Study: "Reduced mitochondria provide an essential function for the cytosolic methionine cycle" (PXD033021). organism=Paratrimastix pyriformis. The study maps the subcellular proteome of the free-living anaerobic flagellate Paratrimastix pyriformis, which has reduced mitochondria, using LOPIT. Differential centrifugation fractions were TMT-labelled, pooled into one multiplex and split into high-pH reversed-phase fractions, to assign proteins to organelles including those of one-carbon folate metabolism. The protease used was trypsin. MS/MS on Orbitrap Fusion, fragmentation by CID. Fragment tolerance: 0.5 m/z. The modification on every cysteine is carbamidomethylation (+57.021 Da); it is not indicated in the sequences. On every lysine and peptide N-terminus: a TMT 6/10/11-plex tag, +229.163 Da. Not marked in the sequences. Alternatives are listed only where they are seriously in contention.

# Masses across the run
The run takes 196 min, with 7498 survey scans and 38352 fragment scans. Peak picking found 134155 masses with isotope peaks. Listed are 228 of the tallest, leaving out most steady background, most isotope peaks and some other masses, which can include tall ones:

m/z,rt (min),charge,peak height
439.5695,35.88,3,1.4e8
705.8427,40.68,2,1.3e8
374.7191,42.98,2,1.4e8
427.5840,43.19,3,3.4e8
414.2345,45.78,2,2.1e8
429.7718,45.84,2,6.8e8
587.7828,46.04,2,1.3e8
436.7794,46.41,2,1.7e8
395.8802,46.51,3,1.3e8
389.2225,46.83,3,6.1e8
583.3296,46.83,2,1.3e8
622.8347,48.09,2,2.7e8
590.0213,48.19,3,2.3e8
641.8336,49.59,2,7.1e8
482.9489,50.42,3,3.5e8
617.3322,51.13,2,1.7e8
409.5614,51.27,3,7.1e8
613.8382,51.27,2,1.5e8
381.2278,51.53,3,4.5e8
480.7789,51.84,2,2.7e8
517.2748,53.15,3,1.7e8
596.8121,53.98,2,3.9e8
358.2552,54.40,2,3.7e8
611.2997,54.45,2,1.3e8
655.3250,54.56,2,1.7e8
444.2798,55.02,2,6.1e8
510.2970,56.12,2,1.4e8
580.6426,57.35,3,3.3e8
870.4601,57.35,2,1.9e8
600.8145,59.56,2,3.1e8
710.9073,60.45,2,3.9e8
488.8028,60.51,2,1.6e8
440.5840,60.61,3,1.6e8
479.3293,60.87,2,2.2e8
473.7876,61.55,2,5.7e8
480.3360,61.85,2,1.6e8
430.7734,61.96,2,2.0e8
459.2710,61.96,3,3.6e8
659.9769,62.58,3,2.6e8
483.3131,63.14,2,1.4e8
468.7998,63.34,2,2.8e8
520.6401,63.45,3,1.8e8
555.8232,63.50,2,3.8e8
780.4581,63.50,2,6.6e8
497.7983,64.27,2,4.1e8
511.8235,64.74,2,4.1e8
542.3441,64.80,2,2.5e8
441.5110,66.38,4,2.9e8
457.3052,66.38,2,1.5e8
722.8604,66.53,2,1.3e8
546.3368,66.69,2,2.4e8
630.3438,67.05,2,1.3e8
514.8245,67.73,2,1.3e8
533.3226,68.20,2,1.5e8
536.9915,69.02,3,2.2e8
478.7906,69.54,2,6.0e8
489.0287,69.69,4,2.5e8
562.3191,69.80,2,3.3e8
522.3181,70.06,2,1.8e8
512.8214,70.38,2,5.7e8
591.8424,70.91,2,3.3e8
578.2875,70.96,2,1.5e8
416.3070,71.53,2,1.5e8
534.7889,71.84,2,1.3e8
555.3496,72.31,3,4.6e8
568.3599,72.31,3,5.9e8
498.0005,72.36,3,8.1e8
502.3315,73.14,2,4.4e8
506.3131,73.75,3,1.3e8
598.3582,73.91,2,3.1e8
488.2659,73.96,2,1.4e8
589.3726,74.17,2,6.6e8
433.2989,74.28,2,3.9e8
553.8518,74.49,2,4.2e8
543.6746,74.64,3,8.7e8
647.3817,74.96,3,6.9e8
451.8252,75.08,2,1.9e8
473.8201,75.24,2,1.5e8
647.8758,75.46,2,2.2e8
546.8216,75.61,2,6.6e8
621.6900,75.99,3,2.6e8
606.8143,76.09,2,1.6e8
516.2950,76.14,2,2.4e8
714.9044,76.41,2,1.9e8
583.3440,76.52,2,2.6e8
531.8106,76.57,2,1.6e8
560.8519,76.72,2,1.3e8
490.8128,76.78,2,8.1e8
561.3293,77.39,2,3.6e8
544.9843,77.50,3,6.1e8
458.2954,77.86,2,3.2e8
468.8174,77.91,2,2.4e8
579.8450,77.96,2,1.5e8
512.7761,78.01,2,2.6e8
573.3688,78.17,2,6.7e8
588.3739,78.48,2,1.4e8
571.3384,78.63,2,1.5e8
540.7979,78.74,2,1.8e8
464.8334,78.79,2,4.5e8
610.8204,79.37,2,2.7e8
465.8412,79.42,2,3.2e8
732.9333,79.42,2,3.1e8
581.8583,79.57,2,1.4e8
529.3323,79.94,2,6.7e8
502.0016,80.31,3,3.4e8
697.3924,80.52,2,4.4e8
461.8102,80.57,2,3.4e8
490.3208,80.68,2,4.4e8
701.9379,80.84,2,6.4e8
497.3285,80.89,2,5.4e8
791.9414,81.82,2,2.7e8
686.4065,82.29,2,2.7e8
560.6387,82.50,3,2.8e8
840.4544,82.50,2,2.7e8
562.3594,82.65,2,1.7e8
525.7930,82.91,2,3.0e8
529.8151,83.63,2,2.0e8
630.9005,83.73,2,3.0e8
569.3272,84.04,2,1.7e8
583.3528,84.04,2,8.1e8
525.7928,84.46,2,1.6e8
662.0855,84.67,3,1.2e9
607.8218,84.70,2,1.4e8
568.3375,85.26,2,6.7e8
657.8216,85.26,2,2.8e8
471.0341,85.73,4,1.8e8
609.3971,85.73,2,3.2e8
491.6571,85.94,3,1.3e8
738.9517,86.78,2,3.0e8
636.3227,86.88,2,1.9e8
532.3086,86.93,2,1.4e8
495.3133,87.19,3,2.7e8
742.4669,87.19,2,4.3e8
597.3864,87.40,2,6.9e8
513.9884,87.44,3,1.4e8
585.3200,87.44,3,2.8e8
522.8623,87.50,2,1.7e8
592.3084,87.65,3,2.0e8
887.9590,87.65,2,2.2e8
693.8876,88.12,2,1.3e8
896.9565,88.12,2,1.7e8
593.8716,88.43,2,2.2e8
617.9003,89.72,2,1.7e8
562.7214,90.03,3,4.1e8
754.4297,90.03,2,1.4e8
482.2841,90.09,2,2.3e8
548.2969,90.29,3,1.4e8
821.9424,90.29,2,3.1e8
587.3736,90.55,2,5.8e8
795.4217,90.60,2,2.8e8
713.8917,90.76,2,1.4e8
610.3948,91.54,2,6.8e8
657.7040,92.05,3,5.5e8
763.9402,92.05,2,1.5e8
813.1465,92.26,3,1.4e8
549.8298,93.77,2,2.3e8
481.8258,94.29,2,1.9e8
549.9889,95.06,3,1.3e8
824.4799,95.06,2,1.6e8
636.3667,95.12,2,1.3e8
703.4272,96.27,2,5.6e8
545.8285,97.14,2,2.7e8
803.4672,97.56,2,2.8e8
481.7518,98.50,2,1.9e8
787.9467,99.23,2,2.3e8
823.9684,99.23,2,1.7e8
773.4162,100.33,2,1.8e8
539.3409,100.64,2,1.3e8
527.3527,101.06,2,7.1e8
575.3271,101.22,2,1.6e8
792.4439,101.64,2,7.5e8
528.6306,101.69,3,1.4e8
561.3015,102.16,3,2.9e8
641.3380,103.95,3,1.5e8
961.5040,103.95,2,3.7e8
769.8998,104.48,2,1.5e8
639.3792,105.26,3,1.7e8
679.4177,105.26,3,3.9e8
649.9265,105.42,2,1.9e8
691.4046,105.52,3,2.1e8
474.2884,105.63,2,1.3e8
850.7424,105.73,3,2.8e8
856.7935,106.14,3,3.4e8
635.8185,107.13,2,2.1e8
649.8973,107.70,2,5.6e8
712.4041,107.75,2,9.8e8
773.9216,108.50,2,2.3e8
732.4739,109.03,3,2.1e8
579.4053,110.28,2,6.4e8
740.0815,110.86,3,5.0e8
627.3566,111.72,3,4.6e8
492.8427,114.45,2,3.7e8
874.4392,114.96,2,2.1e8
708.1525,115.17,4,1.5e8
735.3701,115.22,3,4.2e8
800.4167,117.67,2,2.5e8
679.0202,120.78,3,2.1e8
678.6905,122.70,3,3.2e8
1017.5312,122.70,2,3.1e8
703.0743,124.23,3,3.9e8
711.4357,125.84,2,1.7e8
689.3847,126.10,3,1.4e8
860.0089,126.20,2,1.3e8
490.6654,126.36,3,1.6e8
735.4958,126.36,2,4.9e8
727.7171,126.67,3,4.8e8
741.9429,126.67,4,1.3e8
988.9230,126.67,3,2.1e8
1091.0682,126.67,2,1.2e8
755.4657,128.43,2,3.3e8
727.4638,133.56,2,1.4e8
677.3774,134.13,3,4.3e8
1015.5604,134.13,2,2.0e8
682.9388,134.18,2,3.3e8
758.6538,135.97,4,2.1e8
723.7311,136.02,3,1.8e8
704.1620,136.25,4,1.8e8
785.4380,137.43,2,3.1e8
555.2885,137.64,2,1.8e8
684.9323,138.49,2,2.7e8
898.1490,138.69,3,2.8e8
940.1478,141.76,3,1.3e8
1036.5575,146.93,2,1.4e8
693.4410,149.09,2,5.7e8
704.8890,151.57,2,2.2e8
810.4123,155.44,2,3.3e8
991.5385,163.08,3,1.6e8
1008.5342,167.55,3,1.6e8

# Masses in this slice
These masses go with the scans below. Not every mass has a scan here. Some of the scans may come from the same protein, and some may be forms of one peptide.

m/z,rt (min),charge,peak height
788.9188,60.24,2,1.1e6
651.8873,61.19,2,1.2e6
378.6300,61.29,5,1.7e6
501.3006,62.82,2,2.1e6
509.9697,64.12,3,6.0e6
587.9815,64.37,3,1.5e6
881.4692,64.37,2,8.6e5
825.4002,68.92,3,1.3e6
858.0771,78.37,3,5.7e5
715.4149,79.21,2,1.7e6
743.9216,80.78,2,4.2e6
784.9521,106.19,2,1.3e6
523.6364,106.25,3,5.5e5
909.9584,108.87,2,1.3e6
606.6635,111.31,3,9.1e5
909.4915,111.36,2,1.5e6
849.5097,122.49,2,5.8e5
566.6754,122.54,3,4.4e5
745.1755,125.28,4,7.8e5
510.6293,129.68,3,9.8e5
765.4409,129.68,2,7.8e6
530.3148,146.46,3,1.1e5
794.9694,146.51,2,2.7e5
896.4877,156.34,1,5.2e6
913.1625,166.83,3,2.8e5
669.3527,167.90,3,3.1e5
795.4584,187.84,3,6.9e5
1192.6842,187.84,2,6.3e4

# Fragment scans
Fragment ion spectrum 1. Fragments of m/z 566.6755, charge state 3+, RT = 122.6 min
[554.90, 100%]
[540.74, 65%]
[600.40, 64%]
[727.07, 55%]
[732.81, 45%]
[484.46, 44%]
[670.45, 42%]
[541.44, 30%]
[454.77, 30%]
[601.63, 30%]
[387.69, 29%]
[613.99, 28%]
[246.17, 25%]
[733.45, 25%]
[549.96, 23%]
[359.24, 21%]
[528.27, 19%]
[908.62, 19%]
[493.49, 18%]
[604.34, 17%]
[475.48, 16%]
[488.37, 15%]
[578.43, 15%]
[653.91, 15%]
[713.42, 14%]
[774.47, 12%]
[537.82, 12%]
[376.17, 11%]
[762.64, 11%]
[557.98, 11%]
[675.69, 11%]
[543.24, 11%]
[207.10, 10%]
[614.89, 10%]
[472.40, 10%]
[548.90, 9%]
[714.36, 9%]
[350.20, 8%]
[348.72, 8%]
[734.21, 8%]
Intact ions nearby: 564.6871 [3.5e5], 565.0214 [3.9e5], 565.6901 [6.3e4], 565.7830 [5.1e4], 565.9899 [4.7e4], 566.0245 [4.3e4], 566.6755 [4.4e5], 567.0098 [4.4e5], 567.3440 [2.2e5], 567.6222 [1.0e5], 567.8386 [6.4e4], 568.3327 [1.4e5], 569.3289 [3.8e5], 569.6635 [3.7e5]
Marked peaks:
246.17 y2
359.24 y3
472.40 y4
543.24 y5
600.40 y6
713.42 y7
537.82 y11^2+
549.96 b9^2+
578.43 b10^2+
613.99 b11^2+
670.45 b12^2+
727.07 b13^2+
762.64 b14^2+
484.46 b8-H2O^2+
540.74 b9-H2O^2+
493.49 b8^2+ or y10-NH3^2+
528.27 b3 or y11-H2O^2+
Putative peptide: IGQPASTTLGALLAR [99%]
Source protein: Linear gramicidin synthase subunit C (PAPYR_2616, A0ABQ8UQN4)

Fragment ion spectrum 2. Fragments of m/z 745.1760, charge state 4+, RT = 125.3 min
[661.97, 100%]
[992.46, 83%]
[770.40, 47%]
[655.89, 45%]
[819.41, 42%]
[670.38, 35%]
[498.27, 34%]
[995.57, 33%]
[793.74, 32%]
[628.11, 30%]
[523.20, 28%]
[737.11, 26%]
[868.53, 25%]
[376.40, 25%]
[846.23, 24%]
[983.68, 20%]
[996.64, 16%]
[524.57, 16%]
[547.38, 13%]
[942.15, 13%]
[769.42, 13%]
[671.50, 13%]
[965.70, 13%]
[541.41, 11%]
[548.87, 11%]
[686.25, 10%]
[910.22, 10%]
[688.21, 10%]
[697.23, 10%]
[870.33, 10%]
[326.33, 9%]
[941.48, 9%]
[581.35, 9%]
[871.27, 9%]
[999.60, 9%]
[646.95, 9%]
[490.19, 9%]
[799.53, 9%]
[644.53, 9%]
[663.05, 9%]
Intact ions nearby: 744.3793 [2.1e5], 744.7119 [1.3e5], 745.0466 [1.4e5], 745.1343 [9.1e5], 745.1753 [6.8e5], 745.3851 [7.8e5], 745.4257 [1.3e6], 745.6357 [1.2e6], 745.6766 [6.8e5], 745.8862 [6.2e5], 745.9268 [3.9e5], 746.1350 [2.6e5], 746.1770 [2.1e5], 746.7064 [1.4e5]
Marked peaks:
523.20 y2
670.38 y3
769.42 y4
995.57 y6
498.27 y6^2+
548.87 y7^2+
941.48 b14^2+
992.46 b15^2+
661.97 b15^3+
770.40 b18^3+
819.41 b19^3+
671.50 y3 isotope
996.64 y6 isotope
Putative peptide: GAALHVAGNKEDFLTPEVFFK [90%]
Source protein: Linear gramicidin synthase subunit C (PAPYR_2616, A0ABQ8UQN4)

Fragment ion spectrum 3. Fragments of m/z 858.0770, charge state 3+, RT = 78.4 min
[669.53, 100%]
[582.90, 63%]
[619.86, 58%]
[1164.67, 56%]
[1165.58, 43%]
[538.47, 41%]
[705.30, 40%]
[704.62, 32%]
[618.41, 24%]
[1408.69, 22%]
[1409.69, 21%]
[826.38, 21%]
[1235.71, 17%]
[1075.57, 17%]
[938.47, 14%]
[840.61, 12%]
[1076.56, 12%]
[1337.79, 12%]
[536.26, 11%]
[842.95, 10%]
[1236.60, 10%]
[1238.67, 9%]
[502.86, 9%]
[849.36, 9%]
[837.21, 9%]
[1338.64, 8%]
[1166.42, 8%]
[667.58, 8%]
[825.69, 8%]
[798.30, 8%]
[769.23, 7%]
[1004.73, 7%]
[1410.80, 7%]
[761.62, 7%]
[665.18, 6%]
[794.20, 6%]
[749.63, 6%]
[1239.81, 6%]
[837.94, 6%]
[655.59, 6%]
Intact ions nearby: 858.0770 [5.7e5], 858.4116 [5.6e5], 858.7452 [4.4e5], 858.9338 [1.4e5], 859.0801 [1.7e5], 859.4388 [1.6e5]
Marked peaks:
536.26 y2
665.18 y3
938.47 y6
1164.67 y8
582.90 y8^2+
1235.71 y9
618.41 y9^2+
749.63 y11^2+
849.36 y13^2+
761.62 b5
1004.73 b8
1075.57 b9
538.47 b9^2+
1238.67 b10
619.86 b10^2+
1337.79 b11
669.53 b11^2+
1408.69 b12
705.30 b12^2+
840.61 y13-H2O^2+
1076.56 b9 isotope
1165.58 y8 isotope
1236.60 y9 isotope
1239.81 b10 isotope
1338.64 b11 isotope
1409.69 b12 isotope
Putative peptide: AETTEGGEAYVAPEGDTECK [99%]
Source protein: Linear gramicidin synthase subunit C (PAPYR_2616, A0ABQ8UQN4)

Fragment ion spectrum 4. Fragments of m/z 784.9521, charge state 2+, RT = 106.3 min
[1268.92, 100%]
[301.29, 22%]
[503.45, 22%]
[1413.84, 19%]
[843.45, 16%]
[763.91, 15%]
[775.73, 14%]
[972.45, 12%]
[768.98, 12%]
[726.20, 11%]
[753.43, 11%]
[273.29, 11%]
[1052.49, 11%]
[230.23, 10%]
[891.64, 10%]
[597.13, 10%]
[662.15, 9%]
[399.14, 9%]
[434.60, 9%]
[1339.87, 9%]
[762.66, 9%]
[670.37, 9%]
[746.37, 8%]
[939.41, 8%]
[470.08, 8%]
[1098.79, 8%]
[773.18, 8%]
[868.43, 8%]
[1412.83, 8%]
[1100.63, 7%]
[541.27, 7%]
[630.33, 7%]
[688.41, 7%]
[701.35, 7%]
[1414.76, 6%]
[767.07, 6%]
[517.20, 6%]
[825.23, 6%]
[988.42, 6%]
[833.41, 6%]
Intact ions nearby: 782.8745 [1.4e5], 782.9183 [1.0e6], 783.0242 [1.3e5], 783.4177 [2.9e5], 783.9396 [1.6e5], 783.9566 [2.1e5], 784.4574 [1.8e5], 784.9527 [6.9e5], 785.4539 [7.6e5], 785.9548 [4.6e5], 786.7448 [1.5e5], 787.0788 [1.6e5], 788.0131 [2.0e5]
Marked peaks:
517.20 y5
630.33 y6
701.35 y7
843.45 y9
972.45 y10
1100.63 y11
1268.92 y13
301.29 b1
597.13 b4
726.20 b5
868.43 b7
939.41 b8
1052.49 b9
825.23 y9-H2O
273.29 a1
775.73 precursor-H2O^2+
Putative peptide: APAQEAAAILAGTR [99%]
Source protein: Linear gramicidin synthase subunit C (PAPYR_2616, A0ABQ8UQN4)

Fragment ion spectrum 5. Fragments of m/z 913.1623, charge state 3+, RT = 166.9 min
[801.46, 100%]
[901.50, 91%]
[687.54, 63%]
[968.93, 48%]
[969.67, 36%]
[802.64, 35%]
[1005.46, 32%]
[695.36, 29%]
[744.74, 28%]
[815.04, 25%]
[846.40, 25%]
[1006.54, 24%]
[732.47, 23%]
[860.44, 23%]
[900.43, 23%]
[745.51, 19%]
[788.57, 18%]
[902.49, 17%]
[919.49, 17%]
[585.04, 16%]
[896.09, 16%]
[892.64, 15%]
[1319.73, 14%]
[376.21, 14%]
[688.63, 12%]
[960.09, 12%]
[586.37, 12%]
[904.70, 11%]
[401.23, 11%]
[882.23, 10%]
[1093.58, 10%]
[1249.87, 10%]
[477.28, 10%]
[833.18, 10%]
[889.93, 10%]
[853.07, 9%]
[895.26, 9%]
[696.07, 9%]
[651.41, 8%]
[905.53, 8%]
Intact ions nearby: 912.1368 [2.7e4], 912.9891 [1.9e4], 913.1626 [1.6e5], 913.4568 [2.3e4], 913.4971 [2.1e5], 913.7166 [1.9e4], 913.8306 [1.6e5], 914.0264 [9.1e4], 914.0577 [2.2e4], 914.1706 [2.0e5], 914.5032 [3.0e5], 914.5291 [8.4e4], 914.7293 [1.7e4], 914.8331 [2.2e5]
Marked peaks:
376.21 y1
477.28 y2
687.54 y4
801.46 y5
401.23 y5^2+
900.43 y6
1249.87 y9
732.47 b4
1005.46 b7
695.36 b11^2+
744.74 b12^2+
788.57 b13^2+
846.40 b14^2+
919.49 b15^2+
968.93 b16^2+
960.09 b16-H2O^2+
688.63 y4 isotope
802.64 y5 isotope
1006.54 b7 isotope
Putative peptide: ELLFTGDPSEAVSDFVNPLTK [99%]
Source protein: Dynein axonemal light chain 1 (PAPYR_9209, A0ABQ8UBP7)

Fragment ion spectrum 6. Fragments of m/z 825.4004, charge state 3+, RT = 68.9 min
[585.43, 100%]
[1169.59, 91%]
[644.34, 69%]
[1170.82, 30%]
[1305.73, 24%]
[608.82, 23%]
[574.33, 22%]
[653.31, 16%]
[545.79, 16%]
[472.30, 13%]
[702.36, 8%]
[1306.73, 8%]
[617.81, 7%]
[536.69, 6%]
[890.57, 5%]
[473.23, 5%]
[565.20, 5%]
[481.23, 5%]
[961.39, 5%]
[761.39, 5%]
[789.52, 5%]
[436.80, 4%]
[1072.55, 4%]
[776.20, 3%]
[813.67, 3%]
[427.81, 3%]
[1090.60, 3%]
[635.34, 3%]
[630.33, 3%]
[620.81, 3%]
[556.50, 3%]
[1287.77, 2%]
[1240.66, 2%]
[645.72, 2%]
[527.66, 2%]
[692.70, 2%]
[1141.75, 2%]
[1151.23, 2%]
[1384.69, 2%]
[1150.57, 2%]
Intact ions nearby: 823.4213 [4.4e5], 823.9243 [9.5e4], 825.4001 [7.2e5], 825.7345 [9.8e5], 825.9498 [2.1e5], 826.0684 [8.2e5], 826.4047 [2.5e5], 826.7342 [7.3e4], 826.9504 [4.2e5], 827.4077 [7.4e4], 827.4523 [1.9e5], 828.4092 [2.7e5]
Marked peaks:
1169.59 y10
585.43 y10^2+
1240.66 y11
620.81 y11^2+
702.36 b6
789.52 b7
890.57 b8
961.39 b9
1090.60 b10
545.79 b10^2+
617.81 b12^2+
1305.73 b13
653.31 b13^2+
1150.57 b22^2+
556.50 b4-H2O
608.82 b12-H2O^2+
644.34 b13-H2O^2+
1141.75 b22-H2O^2+
574.33 b4 or b11^2+
1306.73 b13 isotope
Putative peptide: ATATGASTAEGSAPPEEEDNALR [90%]
Source protein: Linear gramicidin synthase subunit C (PAPYR_2616, A0ABQ8UQN4)

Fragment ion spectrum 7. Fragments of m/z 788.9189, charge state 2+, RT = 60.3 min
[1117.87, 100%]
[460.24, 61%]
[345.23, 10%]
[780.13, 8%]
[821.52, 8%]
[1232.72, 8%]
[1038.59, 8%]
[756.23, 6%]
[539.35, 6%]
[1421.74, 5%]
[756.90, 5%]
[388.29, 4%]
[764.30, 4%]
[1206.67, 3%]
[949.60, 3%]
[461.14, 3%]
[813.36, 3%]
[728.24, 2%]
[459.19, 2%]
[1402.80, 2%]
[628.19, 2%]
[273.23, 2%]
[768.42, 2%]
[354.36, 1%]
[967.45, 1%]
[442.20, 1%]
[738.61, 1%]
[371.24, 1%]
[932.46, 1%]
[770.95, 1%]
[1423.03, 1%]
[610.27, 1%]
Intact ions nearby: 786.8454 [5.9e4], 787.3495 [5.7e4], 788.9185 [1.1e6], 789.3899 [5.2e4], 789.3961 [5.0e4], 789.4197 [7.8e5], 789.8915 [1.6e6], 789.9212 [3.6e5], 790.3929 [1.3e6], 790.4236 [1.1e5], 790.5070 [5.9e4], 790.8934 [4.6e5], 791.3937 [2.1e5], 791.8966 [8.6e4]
Marked peaks:
371.24 y3
764.30 y8
821.52 y9
1117.87 y12
1232.72 y13
345.23 b1
460.24 b2
756.23 b5
813.36 b6
967.45 b8
1038.59 b9
1206.67 b11
1402.80 b13
728.24 a5
780.13 precursor-H2O^2+
461.14 b2 isotope
Putative peptide: DDPAQGPGAPAPVR [99%]
Source protein: BTB domain-containing protein (PAPYR_4962, A0ABQ8UIV8)

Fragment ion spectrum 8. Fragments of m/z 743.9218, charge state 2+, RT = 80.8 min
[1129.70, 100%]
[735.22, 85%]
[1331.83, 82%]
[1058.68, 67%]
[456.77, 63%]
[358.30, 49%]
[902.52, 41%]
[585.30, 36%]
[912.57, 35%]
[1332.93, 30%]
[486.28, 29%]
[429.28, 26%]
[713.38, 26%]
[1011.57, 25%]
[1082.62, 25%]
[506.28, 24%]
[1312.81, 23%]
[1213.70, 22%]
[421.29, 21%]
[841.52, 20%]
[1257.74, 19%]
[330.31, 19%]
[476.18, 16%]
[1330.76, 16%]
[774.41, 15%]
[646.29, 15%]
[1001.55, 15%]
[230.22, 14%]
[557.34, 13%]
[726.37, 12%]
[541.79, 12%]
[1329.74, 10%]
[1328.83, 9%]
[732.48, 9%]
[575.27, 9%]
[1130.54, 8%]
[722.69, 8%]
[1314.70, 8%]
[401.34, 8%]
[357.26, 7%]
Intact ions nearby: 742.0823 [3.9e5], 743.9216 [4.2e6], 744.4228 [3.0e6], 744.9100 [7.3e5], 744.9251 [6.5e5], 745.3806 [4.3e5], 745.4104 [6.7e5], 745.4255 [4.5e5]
Marked peaks:
476.18 y4
575.27 y5
646.29 y6
774.41 y7
902.52 y8
1001.55 y9
1058.68 y10
1129.70 y11
358.30 b1
429.28 b2
486.28 b3
585.30 b4
713.38 b5
841.52 b6
912.57 b7
1011.57 b8
1082.62 b9
1213.70 b10
1312.81 b11
330.31 a1
401.34 a2
557.34 a4 or y5-H2O
735.22 precursor-H2O^2+
1130.54 y11 isotope
Putative peptide: QAGVQQAVAMVR [99%]
Source protein: Linear gramicidin synthase subunit C (PAPYR_2616, A0ABQ8UQN4)

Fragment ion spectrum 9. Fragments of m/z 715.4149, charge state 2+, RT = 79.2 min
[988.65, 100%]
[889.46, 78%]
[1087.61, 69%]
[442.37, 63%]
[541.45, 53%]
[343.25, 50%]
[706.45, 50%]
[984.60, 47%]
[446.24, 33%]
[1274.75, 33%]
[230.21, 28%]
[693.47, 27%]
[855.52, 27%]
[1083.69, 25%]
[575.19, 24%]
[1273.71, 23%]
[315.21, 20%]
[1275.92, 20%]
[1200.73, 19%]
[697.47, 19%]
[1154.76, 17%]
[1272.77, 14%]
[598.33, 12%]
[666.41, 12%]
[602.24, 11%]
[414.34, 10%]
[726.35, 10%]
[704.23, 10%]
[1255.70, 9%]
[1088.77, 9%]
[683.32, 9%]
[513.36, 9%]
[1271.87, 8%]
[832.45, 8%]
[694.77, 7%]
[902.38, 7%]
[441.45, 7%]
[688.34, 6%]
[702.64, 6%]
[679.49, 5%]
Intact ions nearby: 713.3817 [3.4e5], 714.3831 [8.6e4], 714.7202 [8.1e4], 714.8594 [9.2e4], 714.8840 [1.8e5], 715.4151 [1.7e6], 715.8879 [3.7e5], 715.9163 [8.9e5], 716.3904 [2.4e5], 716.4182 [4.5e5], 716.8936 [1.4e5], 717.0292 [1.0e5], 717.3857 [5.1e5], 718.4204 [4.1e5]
Marked peaks:
446.24 y4
688.34 y6
1087.61 y10
343.25 b1
414.34 b2
984.60 b7
1083.69 b8
1154.76 b9
1255.70 b10
315.21 a1
706.45 precursor-H2O^2+
1088.77 y10 isotope
Putative peptide: LAEQAELVATR [75%] or LAEQALEVATR [5%] or other [20%]
The order of two neighbouring residues is in doubt.
Source protein: Uncharacterized protein (PAPYR_6945, A0ABQ8UGP2), if the peptide is right

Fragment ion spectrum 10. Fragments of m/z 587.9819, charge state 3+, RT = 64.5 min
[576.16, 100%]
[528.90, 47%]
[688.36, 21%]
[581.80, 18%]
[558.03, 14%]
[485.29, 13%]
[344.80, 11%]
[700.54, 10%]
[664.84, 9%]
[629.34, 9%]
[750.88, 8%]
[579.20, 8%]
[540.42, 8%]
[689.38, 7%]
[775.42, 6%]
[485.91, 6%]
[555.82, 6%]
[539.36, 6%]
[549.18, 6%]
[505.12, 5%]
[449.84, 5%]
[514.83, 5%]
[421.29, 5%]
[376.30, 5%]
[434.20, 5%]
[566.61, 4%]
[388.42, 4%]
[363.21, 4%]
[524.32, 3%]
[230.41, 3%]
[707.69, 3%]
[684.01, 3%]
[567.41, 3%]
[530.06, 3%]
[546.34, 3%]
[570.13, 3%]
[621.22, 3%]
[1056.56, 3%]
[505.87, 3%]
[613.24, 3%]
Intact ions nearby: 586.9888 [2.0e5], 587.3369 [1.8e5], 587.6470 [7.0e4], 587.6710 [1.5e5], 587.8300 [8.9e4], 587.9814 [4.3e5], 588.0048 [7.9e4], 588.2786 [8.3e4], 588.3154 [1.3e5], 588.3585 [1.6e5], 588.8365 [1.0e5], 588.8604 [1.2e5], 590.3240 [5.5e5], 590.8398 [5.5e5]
Marked peaks:
363.21 y3
434.20 y4
505.12 y5
576.16 y6
613.24 b4
514.83 b9^2+
629.34 b12^2+
664.84 b13^2+
700.54 b14^2+
750.88 b15^2+
524.32 b3-H2O
549.18 b10-H2O^2+
558.03 b10^2+ or y6-H2O
581.80 precursor-H2O^3+
Putative peptide: LQAAAGEGTSAAAATSR [90%]
Source protein: Linear gramicidin synthase subunit C (PAPYR_2616, A0ABQ8UQN4)

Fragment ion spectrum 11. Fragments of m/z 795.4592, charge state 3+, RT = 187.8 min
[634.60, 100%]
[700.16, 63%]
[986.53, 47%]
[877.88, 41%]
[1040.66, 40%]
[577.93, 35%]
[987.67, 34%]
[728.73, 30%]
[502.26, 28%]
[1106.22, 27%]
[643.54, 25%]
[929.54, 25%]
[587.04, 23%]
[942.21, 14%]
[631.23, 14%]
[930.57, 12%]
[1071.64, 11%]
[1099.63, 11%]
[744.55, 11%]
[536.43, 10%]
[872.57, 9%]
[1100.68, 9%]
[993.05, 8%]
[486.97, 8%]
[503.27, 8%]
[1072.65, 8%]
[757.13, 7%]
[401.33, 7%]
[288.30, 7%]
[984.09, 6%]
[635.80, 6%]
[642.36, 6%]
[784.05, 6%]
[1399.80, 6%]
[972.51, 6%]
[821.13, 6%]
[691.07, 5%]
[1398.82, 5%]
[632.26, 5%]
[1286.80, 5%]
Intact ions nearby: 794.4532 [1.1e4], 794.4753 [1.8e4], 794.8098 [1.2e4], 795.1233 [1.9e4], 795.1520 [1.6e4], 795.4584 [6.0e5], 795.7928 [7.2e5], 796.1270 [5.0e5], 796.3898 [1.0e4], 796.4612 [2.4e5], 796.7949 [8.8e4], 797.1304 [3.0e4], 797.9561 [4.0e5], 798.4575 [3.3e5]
Marked peaks:
288.30 y2
401.33 y3
502.26 y4
631.23 y5
744.55 y6
872.57 y7
929.54 y8
986.53 y9
1099.63 y10
642.36 b4
972.51 b8
486.97 b8^2+
1071.64 b9
536.43 b9^2+
587.04 b10^2+
643.54 b11^2+
1398.82 b12
700.16 b12^2+
728.73 b13^2+
757.13 b14^2+
821.13 b15^2+
877.88 b16^2+
942.21 b17^2+
577.93 b10-H2O^2+
634.60 b11-H2O^2+
691.07 b12-H2O^2+
503.27 y4 isotope
632.26 y5 isotope
930.57 y8 isotope
987.67 y9 isotope
1072.65 b9 isotope
1100.68 y10 isotope
Putative peptide: ADLLSGDAVTLLGGQLETLLR [99%]
Source protein: Linear gramicidin synthase subunit C (PAPYR_2616, A0ABQ8UQN4)

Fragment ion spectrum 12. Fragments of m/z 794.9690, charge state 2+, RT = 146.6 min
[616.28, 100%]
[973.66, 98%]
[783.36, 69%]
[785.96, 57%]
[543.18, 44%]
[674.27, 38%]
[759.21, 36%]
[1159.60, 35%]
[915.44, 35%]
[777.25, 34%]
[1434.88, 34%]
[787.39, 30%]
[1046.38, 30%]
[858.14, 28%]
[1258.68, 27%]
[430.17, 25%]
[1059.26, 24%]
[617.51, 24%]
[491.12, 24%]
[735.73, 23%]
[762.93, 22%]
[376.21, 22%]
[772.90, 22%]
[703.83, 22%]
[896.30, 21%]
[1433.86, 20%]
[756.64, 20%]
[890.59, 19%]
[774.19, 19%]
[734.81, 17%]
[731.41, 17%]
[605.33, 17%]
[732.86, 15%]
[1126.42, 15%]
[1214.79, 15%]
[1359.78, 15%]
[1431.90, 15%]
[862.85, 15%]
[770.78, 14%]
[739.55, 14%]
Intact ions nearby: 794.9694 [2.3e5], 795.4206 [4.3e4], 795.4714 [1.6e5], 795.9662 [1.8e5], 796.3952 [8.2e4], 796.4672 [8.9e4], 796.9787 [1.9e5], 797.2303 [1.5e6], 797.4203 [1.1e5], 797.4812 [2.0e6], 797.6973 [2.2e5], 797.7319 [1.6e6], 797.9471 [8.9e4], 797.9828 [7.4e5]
Marked peaks:
616.28 y5
731.41 y6
915.44 y8
1046.38 y9
1159.60 y10
1258.68 y11
430.17 b2
543.18 b3
674.27 b4
787.39 b5
785.96 precursor-H2O^2+
Putative peptide: TVLMLADQLISR [99%]
Source protein: non-specific serine/threonine protein kinase (PAPYR_9415, A0ABQ8U8H0)

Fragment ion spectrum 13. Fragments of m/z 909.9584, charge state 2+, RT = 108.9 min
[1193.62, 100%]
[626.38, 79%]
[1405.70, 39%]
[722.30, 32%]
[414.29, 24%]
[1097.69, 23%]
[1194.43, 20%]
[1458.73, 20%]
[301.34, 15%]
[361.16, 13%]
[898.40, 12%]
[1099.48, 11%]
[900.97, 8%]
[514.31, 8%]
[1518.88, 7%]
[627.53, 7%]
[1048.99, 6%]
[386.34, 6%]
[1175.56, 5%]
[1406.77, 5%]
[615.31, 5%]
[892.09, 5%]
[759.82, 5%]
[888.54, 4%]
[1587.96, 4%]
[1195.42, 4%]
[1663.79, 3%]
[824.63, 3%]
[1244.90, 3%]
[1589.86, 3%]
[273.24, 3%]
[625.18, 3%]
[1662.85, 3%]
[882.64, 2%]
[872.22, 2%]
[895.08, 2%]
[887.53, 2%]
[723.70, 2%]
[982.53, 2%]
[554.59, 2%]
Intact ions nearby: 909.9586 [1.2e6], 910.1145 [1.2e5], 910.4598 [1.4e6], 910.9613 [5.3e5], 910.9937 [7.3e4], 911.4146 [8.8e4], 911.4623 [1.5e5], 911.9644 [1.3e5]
Marked peaks:
361.16 y3
722.30 y6
1193.62 y11
1405.70 y13
1518.88 y14
759.82 y14^2+
301.34 b1
414.29 b2
626.38 b4
723.70 b5
824.63 b6
982.53 b8
1097.69 b9
1244.90 b10
1458.73 b12
1587.96 b13
1175.56 y11-H2O
273.24 a1
386.34 a2
900.97 precursor-H2O^2+
627.53 b4 isotope
1194.43 y11 isotope
1406.77 y13 isotope
Putative peptide: ALPDPTSADFVDEGR [99%]
Source protein: Linear gramicidin synthase subunit C (PAPYR_2616, A0ABQ8UQN4)

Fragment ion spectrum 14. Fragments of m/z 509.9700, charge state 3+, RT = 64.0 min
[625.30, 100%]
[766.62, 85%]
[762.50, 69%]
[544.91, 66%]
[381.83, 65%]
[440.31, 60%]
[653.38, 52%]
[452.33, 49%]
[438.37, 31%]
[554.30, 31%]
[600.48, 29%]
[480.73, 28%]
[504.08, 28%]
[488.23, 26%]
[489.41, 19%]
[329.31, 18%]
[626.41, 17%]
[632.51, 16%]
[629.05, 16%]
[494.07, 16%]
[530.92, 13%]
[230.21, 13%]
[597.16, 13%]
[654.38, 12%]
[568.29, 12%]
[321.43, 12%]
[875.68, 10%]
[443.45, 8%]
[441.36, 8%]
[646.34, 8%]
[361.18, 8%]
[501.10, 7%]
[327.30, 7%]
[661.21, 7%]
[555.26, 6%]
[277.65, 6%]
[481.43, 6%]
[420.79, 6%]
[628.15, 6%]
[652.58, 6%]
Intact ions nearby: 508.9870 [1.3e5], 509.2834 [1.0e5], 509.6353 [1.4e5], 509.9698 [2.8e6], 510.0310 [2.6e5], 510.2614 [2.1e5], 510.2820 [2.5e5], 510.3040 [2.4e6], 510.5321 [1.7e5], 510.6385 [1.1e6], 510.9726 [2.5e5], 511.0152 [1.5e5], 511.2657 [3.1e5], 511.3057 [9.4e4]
Marked peaks:
440.31 y4
568.29 y5
625.30 y6
762.50 y7
381.83 y7^2+
875.68 y8
438.37 y8^2+
488.23 y9^2+
600.48 y11^2+
329.31 b1
554.30 b3
277.65 b3^2+
653.38 b4
327.30 b4^2+
766.62 b5
452.33 b6^2+
480.73 b7^2+
544.91 b8^2+
629.05 b10^2+
443.45 b6-H2O^2+
504.08 precursor-H2O^3+
441.36 y4 isotope
555.26 b3 isotope
626.41 y6 isotope
654.38 b4 isotope
Putative peptide: VPQVLHGQPAPR [99%]
Source protein: non-specific serine/threonine protein kinase (PAPYR_9415, A0ABQ8U8H0)

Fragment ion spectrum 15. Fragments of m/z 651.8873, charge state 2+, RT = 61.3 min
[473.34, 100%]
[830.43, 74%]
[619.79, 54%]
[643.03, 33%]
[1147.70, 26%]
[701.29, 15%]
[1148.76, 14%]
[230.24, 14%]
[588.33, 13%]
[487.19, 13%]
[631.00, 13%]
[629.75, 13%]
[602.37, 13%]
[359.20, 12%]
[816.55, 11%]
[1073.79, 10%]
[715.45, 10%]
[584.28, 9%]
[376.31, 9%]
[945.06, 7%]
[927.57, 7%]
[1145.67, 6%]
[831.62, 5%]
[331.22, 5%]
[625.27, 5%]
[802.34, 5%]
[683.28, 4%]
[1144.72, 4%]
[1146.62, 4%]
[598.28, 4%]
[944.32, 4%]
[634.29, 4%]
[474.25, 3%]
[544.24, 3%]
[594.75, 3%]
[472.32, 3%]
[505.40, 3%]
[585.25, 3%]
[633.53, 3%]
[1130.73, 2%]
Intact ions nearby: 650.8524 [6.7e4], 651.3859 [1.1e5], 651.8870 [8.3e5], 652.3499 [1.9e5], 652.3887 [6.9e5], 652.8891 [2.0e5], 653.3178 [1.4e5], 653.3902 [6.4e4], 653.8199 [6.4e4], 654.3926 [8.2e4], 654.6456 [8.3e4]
Marked peaks:
376.31 y1
473.34 y2
602.37 y3
715.45 y4
816.55 y5
359.20 b1
487.19 b2
588.33 b3
701.29 b4
830.43 b5
584.28 y3-H2O
683.28 b4-H2O
331.22 a1
643.03 precursor-H2O^2+
474.25 y2 isotope
831.62 b5 isotope
Putative peptide: EQTLEPK [99%]
Source protein: Linear gramicidin synthase subunit C (PAPYR_2616, A0ABQ8UQN4)

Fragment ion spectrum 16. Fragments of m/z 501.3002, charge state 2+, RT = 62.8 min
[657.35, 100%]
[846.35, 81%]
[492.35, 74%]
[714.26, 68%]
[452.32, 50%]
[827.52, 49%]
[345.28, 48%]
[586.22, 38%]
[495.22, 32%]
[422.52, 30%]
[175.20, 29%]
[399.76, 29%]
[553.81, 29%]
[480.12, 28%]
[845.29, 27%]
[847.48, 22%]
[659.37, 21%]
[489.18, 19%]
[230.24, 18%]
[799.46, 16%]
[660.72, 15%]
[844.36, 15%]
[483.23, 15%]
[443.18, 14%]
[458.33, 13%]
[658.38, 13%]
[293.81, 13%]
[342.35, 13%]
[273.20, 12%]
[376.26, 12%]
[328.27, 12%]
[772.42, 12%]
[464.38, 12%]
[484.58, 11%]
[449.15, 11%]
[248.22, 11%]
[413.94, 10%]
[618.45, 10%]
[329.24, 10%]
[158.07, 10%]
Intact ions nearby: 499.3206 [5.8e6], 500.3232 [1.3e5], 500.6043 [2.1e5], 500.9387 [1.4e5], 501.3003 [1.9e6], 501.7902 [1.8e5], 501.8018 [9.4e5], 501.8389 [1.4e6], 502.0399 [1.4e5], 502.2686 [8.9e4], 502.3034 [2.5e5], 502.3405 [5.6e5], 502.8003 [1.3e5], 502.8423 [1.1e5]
Marked peaks:
175.20 y1
657.35 y6
458.33 b2
586.22 b3
714.26 b5
827.52 b6
158.07 y1-NH3
328.27 y3-NH3
345.28 y3 or b1
492.35 precursor-H2O^2+
658.38 y6 isotope
Putative peptide: DLQAGLR [85%] or other [15%]
Source protein: Linear gramicidin synthase subunit C (PAPYR_2616, A0ABQ8UQN4)

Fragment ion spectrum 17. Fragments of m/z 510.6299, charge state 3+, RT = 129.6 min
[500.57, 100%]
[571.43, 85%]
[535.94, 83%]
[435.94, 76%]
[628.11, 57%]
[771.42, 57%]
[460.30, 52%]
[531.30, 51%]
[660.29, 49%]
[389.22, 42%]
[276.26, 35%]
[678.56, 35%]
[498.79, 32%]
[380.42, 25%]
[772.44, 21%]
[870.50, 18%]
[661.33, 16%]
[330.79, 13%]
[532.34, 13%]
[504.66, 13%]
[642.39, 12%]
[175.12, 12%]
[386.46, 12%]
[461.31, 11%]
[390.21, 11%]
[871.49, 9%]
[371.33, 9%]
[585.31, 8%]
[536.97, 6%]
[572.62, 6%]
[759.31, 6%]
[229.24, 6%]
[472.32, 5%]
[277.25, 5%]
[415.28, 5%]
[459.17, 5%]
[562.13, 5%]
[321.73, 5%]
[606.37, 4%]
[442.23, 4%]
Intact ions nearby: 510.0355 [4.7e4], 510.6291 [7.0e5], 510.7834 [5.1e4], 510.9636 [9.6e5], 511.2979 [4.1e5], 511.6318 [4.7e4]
Marked peaks:
175.12 y1
276.26 y2
389.22 y3
460.30 y4
531.30 y5
660.29 y6
330.79 y6^2+
759.31 y7
380.42 y7^2+
472.32 b2
642.39 b4
771.42 b5
386.46 b5^2+
870.50 b6
435.94 b6^2+
500.57 b7^2+
535.94 b8^2+
571.43 b9^2+
628.11 b10^2+
678.56 b11^2+
442.23 y4-H2O
371.33 y7-H2O^2+ or y3-H2O
585.31 b3 or y11-H2O^2+
504.66 precursor-H2O^3+
390.21 y3 isotope
461.31 y4 isotope
532.34 y5 isotope
661.33 y6 isotope
772.44 b5 isotope
871.49 b6 isotope
Putative peptide: IELGEVEAALTR [99%]
Source protein: Linear gramicidin synthase subunit C (PAPYR_2616, A0ABQ8UQN4)

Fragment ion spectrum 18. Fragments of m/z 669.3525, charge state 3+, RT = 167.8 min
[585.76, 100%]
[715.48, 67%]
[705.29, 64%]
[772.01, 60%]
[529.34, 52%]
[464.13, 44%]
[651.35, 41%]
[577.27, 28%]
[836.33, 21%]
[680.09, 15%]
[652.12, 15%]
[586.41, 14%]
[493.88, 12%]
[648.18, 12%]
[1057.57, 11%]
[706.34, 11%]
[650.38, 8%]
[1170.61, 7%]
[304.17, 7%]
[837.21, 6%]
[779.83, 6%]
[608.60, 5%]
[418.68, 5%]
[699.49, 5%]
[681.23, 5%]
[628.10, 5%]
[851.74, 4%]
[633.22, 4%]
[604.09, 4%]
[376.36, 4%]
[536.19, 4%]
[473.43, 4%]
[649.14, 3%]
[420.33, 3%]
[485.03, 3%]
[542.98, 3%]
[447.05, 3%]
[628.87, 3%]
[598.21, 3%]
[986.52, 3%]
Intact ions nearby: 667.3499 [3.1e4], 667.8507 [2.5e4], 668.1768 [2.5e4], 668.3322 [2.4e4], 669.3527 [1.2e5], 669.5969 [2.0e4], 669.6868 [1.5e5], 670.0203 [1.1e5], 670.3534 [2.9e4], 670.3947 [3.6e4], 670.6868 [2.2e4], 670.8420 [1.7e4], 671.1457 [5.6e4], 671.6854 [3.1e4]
Marked peaks:
304.17 y2
464.13 y3
577.27 y4
648.18 y5
705.29 y6
836.33 y7
418.68 y7^2+
699.49 b4
986.52 b7
493.88 b7^2+
1057.57 b8
1170.61 b9
585.76 b9^2+
651.35 b10^2+
680.09 b11^2+
715.48 b12^2+
772.01 b13^2+
447.05 y3-NH3
529.34 b2 or b8^2+
649.14 y5 isotope
706.34 y6 isotope
837.21 y7 isotope
Putative peptide: WLVATGEALMGALCER [99%]
Source protein: Linear gramicidin synthase subunit C (PAPYR_2616, A0ABQ8UQN4)

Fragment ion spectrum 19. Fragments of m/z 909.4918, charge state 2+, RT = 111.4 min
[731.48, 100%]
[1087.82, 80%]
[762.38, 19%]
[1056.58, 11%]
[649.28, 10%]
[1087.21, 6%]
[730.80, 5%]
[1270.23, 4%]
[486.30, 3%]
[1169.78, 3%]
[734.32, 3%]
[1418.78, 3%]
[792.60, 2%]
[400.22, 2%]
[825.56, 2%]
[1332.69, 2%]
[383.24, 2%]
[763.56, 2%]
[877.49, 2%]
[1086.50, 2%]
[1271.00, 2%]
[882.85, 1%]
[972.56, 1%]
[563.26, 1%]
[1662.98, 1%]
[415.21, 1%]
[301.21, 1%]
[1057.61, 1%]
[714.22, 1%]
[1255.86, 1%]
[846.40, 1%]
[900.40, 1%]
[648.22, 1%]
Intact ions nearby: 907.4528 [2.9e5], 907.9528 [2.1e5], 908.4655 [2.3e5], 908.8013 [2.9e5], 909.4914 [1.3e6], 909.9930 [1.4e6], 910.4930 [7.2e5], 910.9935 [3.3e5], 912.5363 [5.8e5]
Marked peaks:
400.22 y4
563.26 y5
731.48 y7
1056.58 y10
1169.78 y11
730.80 y14^2+
301.21 b1
415.21 b3
486.30 b4
649.28 b5
762.38 b6
972.56 b8
1087.82 b9
1418.78 b12
734.32 a6
763.56 b6 isotope
1057.61 y10 isotope
Putative peptide: AGGAYLPLDPAYPAGR [99%]
Source protein: Linear gramicidin synthase subunit C (PAPYR_2616, A0ABQ8UQN4)

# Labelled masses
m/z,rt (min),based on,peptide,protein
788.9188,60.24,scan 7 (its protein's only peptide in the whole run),DDPAQGPGAPAPVR,BTB domain-containing protein (A0ABQ8UIV8) (rests on one peptide)
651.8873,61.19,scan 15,EQTLEPK,Linear gramicidin synthase subunit C (A0ABQ8UQN4)
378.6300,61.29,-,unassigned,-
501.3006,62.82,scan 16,DLQAGLR,Linear gramicidin synthase subunit C (A0ABQ8UQN4)
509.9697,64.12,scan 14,VPQVLHGQPAPR,non-specific serine/threonine protein kinase (A0ABQ8U8H0)
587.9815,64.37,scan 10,LQAAAGEGTSAAAATSR,Linear gramicidin synthase subunit C (A0ABQ8UQN4)
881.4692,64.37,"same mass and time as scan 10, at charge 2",LQAAAGEGTSAAAATSR,Linear gramicidin synthase subunit C (A0ABQ8UQN4)
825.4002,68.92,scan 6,ATATGASTAEGSAPPEEEDNALR,Linear gramicidin synthase subunit C (A0ABQ8UQN4)
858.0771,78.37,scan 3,AETTEGGEAYVAPEGDTECK,Linear gramicidin synthase subunit C (A0ABQ8UQN4)
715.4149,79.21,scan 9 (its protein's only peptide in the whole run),LAEQAELVATR (uncertain),"Uncharacterized protein (A0ABQ8UGP2), if the peptide is right (rests on one peptide)"
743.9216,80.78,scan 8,QAGVQQAVAMVR,Linear gramicidin synthase subunit C (A0ABQ8UQN4)
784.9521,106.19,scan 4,APAQEAAAILAGTR,Linear gramicidin synthase subunit C (A0ABQ8UQN4)
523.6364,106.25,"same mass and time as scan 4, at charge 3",APAQEAAAILAGTR,Linear gramicidin synthase subunit C (A0ABQ8UQN4)
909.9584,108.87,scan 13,ALPDPTSADFVDEGR,Linear gramicidin synthase subunit C (A0ABQ8UQN4)
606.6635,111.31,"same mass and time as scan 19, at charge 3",AGGAYLPLDPAYPAGR,Linear gramicidin synthase subunit C (A0ABQ8UQN4)
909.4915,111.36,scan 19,AGGAYLPLDPAYPAGR,Linear gramicidin synthase subunit C (A0ABQ8UQN4)
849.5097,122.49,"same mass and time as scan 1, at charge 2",IGQPASTTLGALLAR,Linear gramicidin synthase subunit C (A0ABQ8UQN4)
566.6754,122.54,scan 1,IGQPASTTLGALLAR,Linear gramicidin synthase subunit C (A0ABQ8UQN4)
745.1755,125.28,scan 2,GAALHVAGNKEDFLTPEVFFK,Linear gramicidin synthase subunit C (A0ABQ8UQN4)
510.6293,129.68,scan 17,IELGEVEAALTR,Linear gramicidin synthase subunit C (A0ABQ8UQN4)
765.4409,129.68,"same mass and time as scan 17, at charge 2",IELGEVEAALTR,Linear gramicidin synthase subunit C (A0ABQ8UQN4)
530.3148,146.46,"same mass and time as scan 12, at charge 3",TVLMLADQLISR,non-specific serine/threonine protein kinase (A0ABQ8U8H0)
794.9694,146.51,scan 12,TVLMLADQLISR,non-specific serine/threonine protein kinase (A0ABQ8U8H0)
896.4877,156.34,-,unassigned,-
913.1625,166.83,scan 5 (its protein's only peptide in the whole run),ELLFTGDPSEAVSDFVNPLTK,Dynein axonemal light chain 1 (A0ABQ8UBP7) (rests on one peptide)
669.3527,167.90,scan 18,WLVATGEALMGALCER,Linear gramicidin synthase subunit C (A0ABQ8UQN4)
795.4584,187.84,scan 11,ADLLSGDAVTLLGGQLETLLR,Linear gramicidin synthase subunit C (A0ABQ8UQN4)
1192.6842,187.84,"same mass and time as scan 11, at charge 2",ADLLSGDAVTLLGGQLETLLR,Linear gramicidin synthase subunit C (A0ABQ8UQN4)

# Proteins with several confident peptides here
- Scans 1, 2, 3, 4, 6, 8, 10, 11, 13, 15, 16, 17, 18 and 19: 14 peptides of Linear gramicidin synthase subunit C (PAPYR_2616, A0ABQ8UQN4). These scans cover residues 4449-4472, 5548-5562, 5691-5711, 6619-6634, 6780-6786, 9022-9044, 9354-9374, 10722-10738, 11288-11303, 11506-11512, 11542-11576 and 11828-11841 of its 11905 residues.
- Scans 12 and 14: 2 peptides of non-specific serine/threonine protein kinase (PAPYR_9415, A0ABQ8U8H0). These scans cover residues 151-162 and 429-440 of its 498 residues.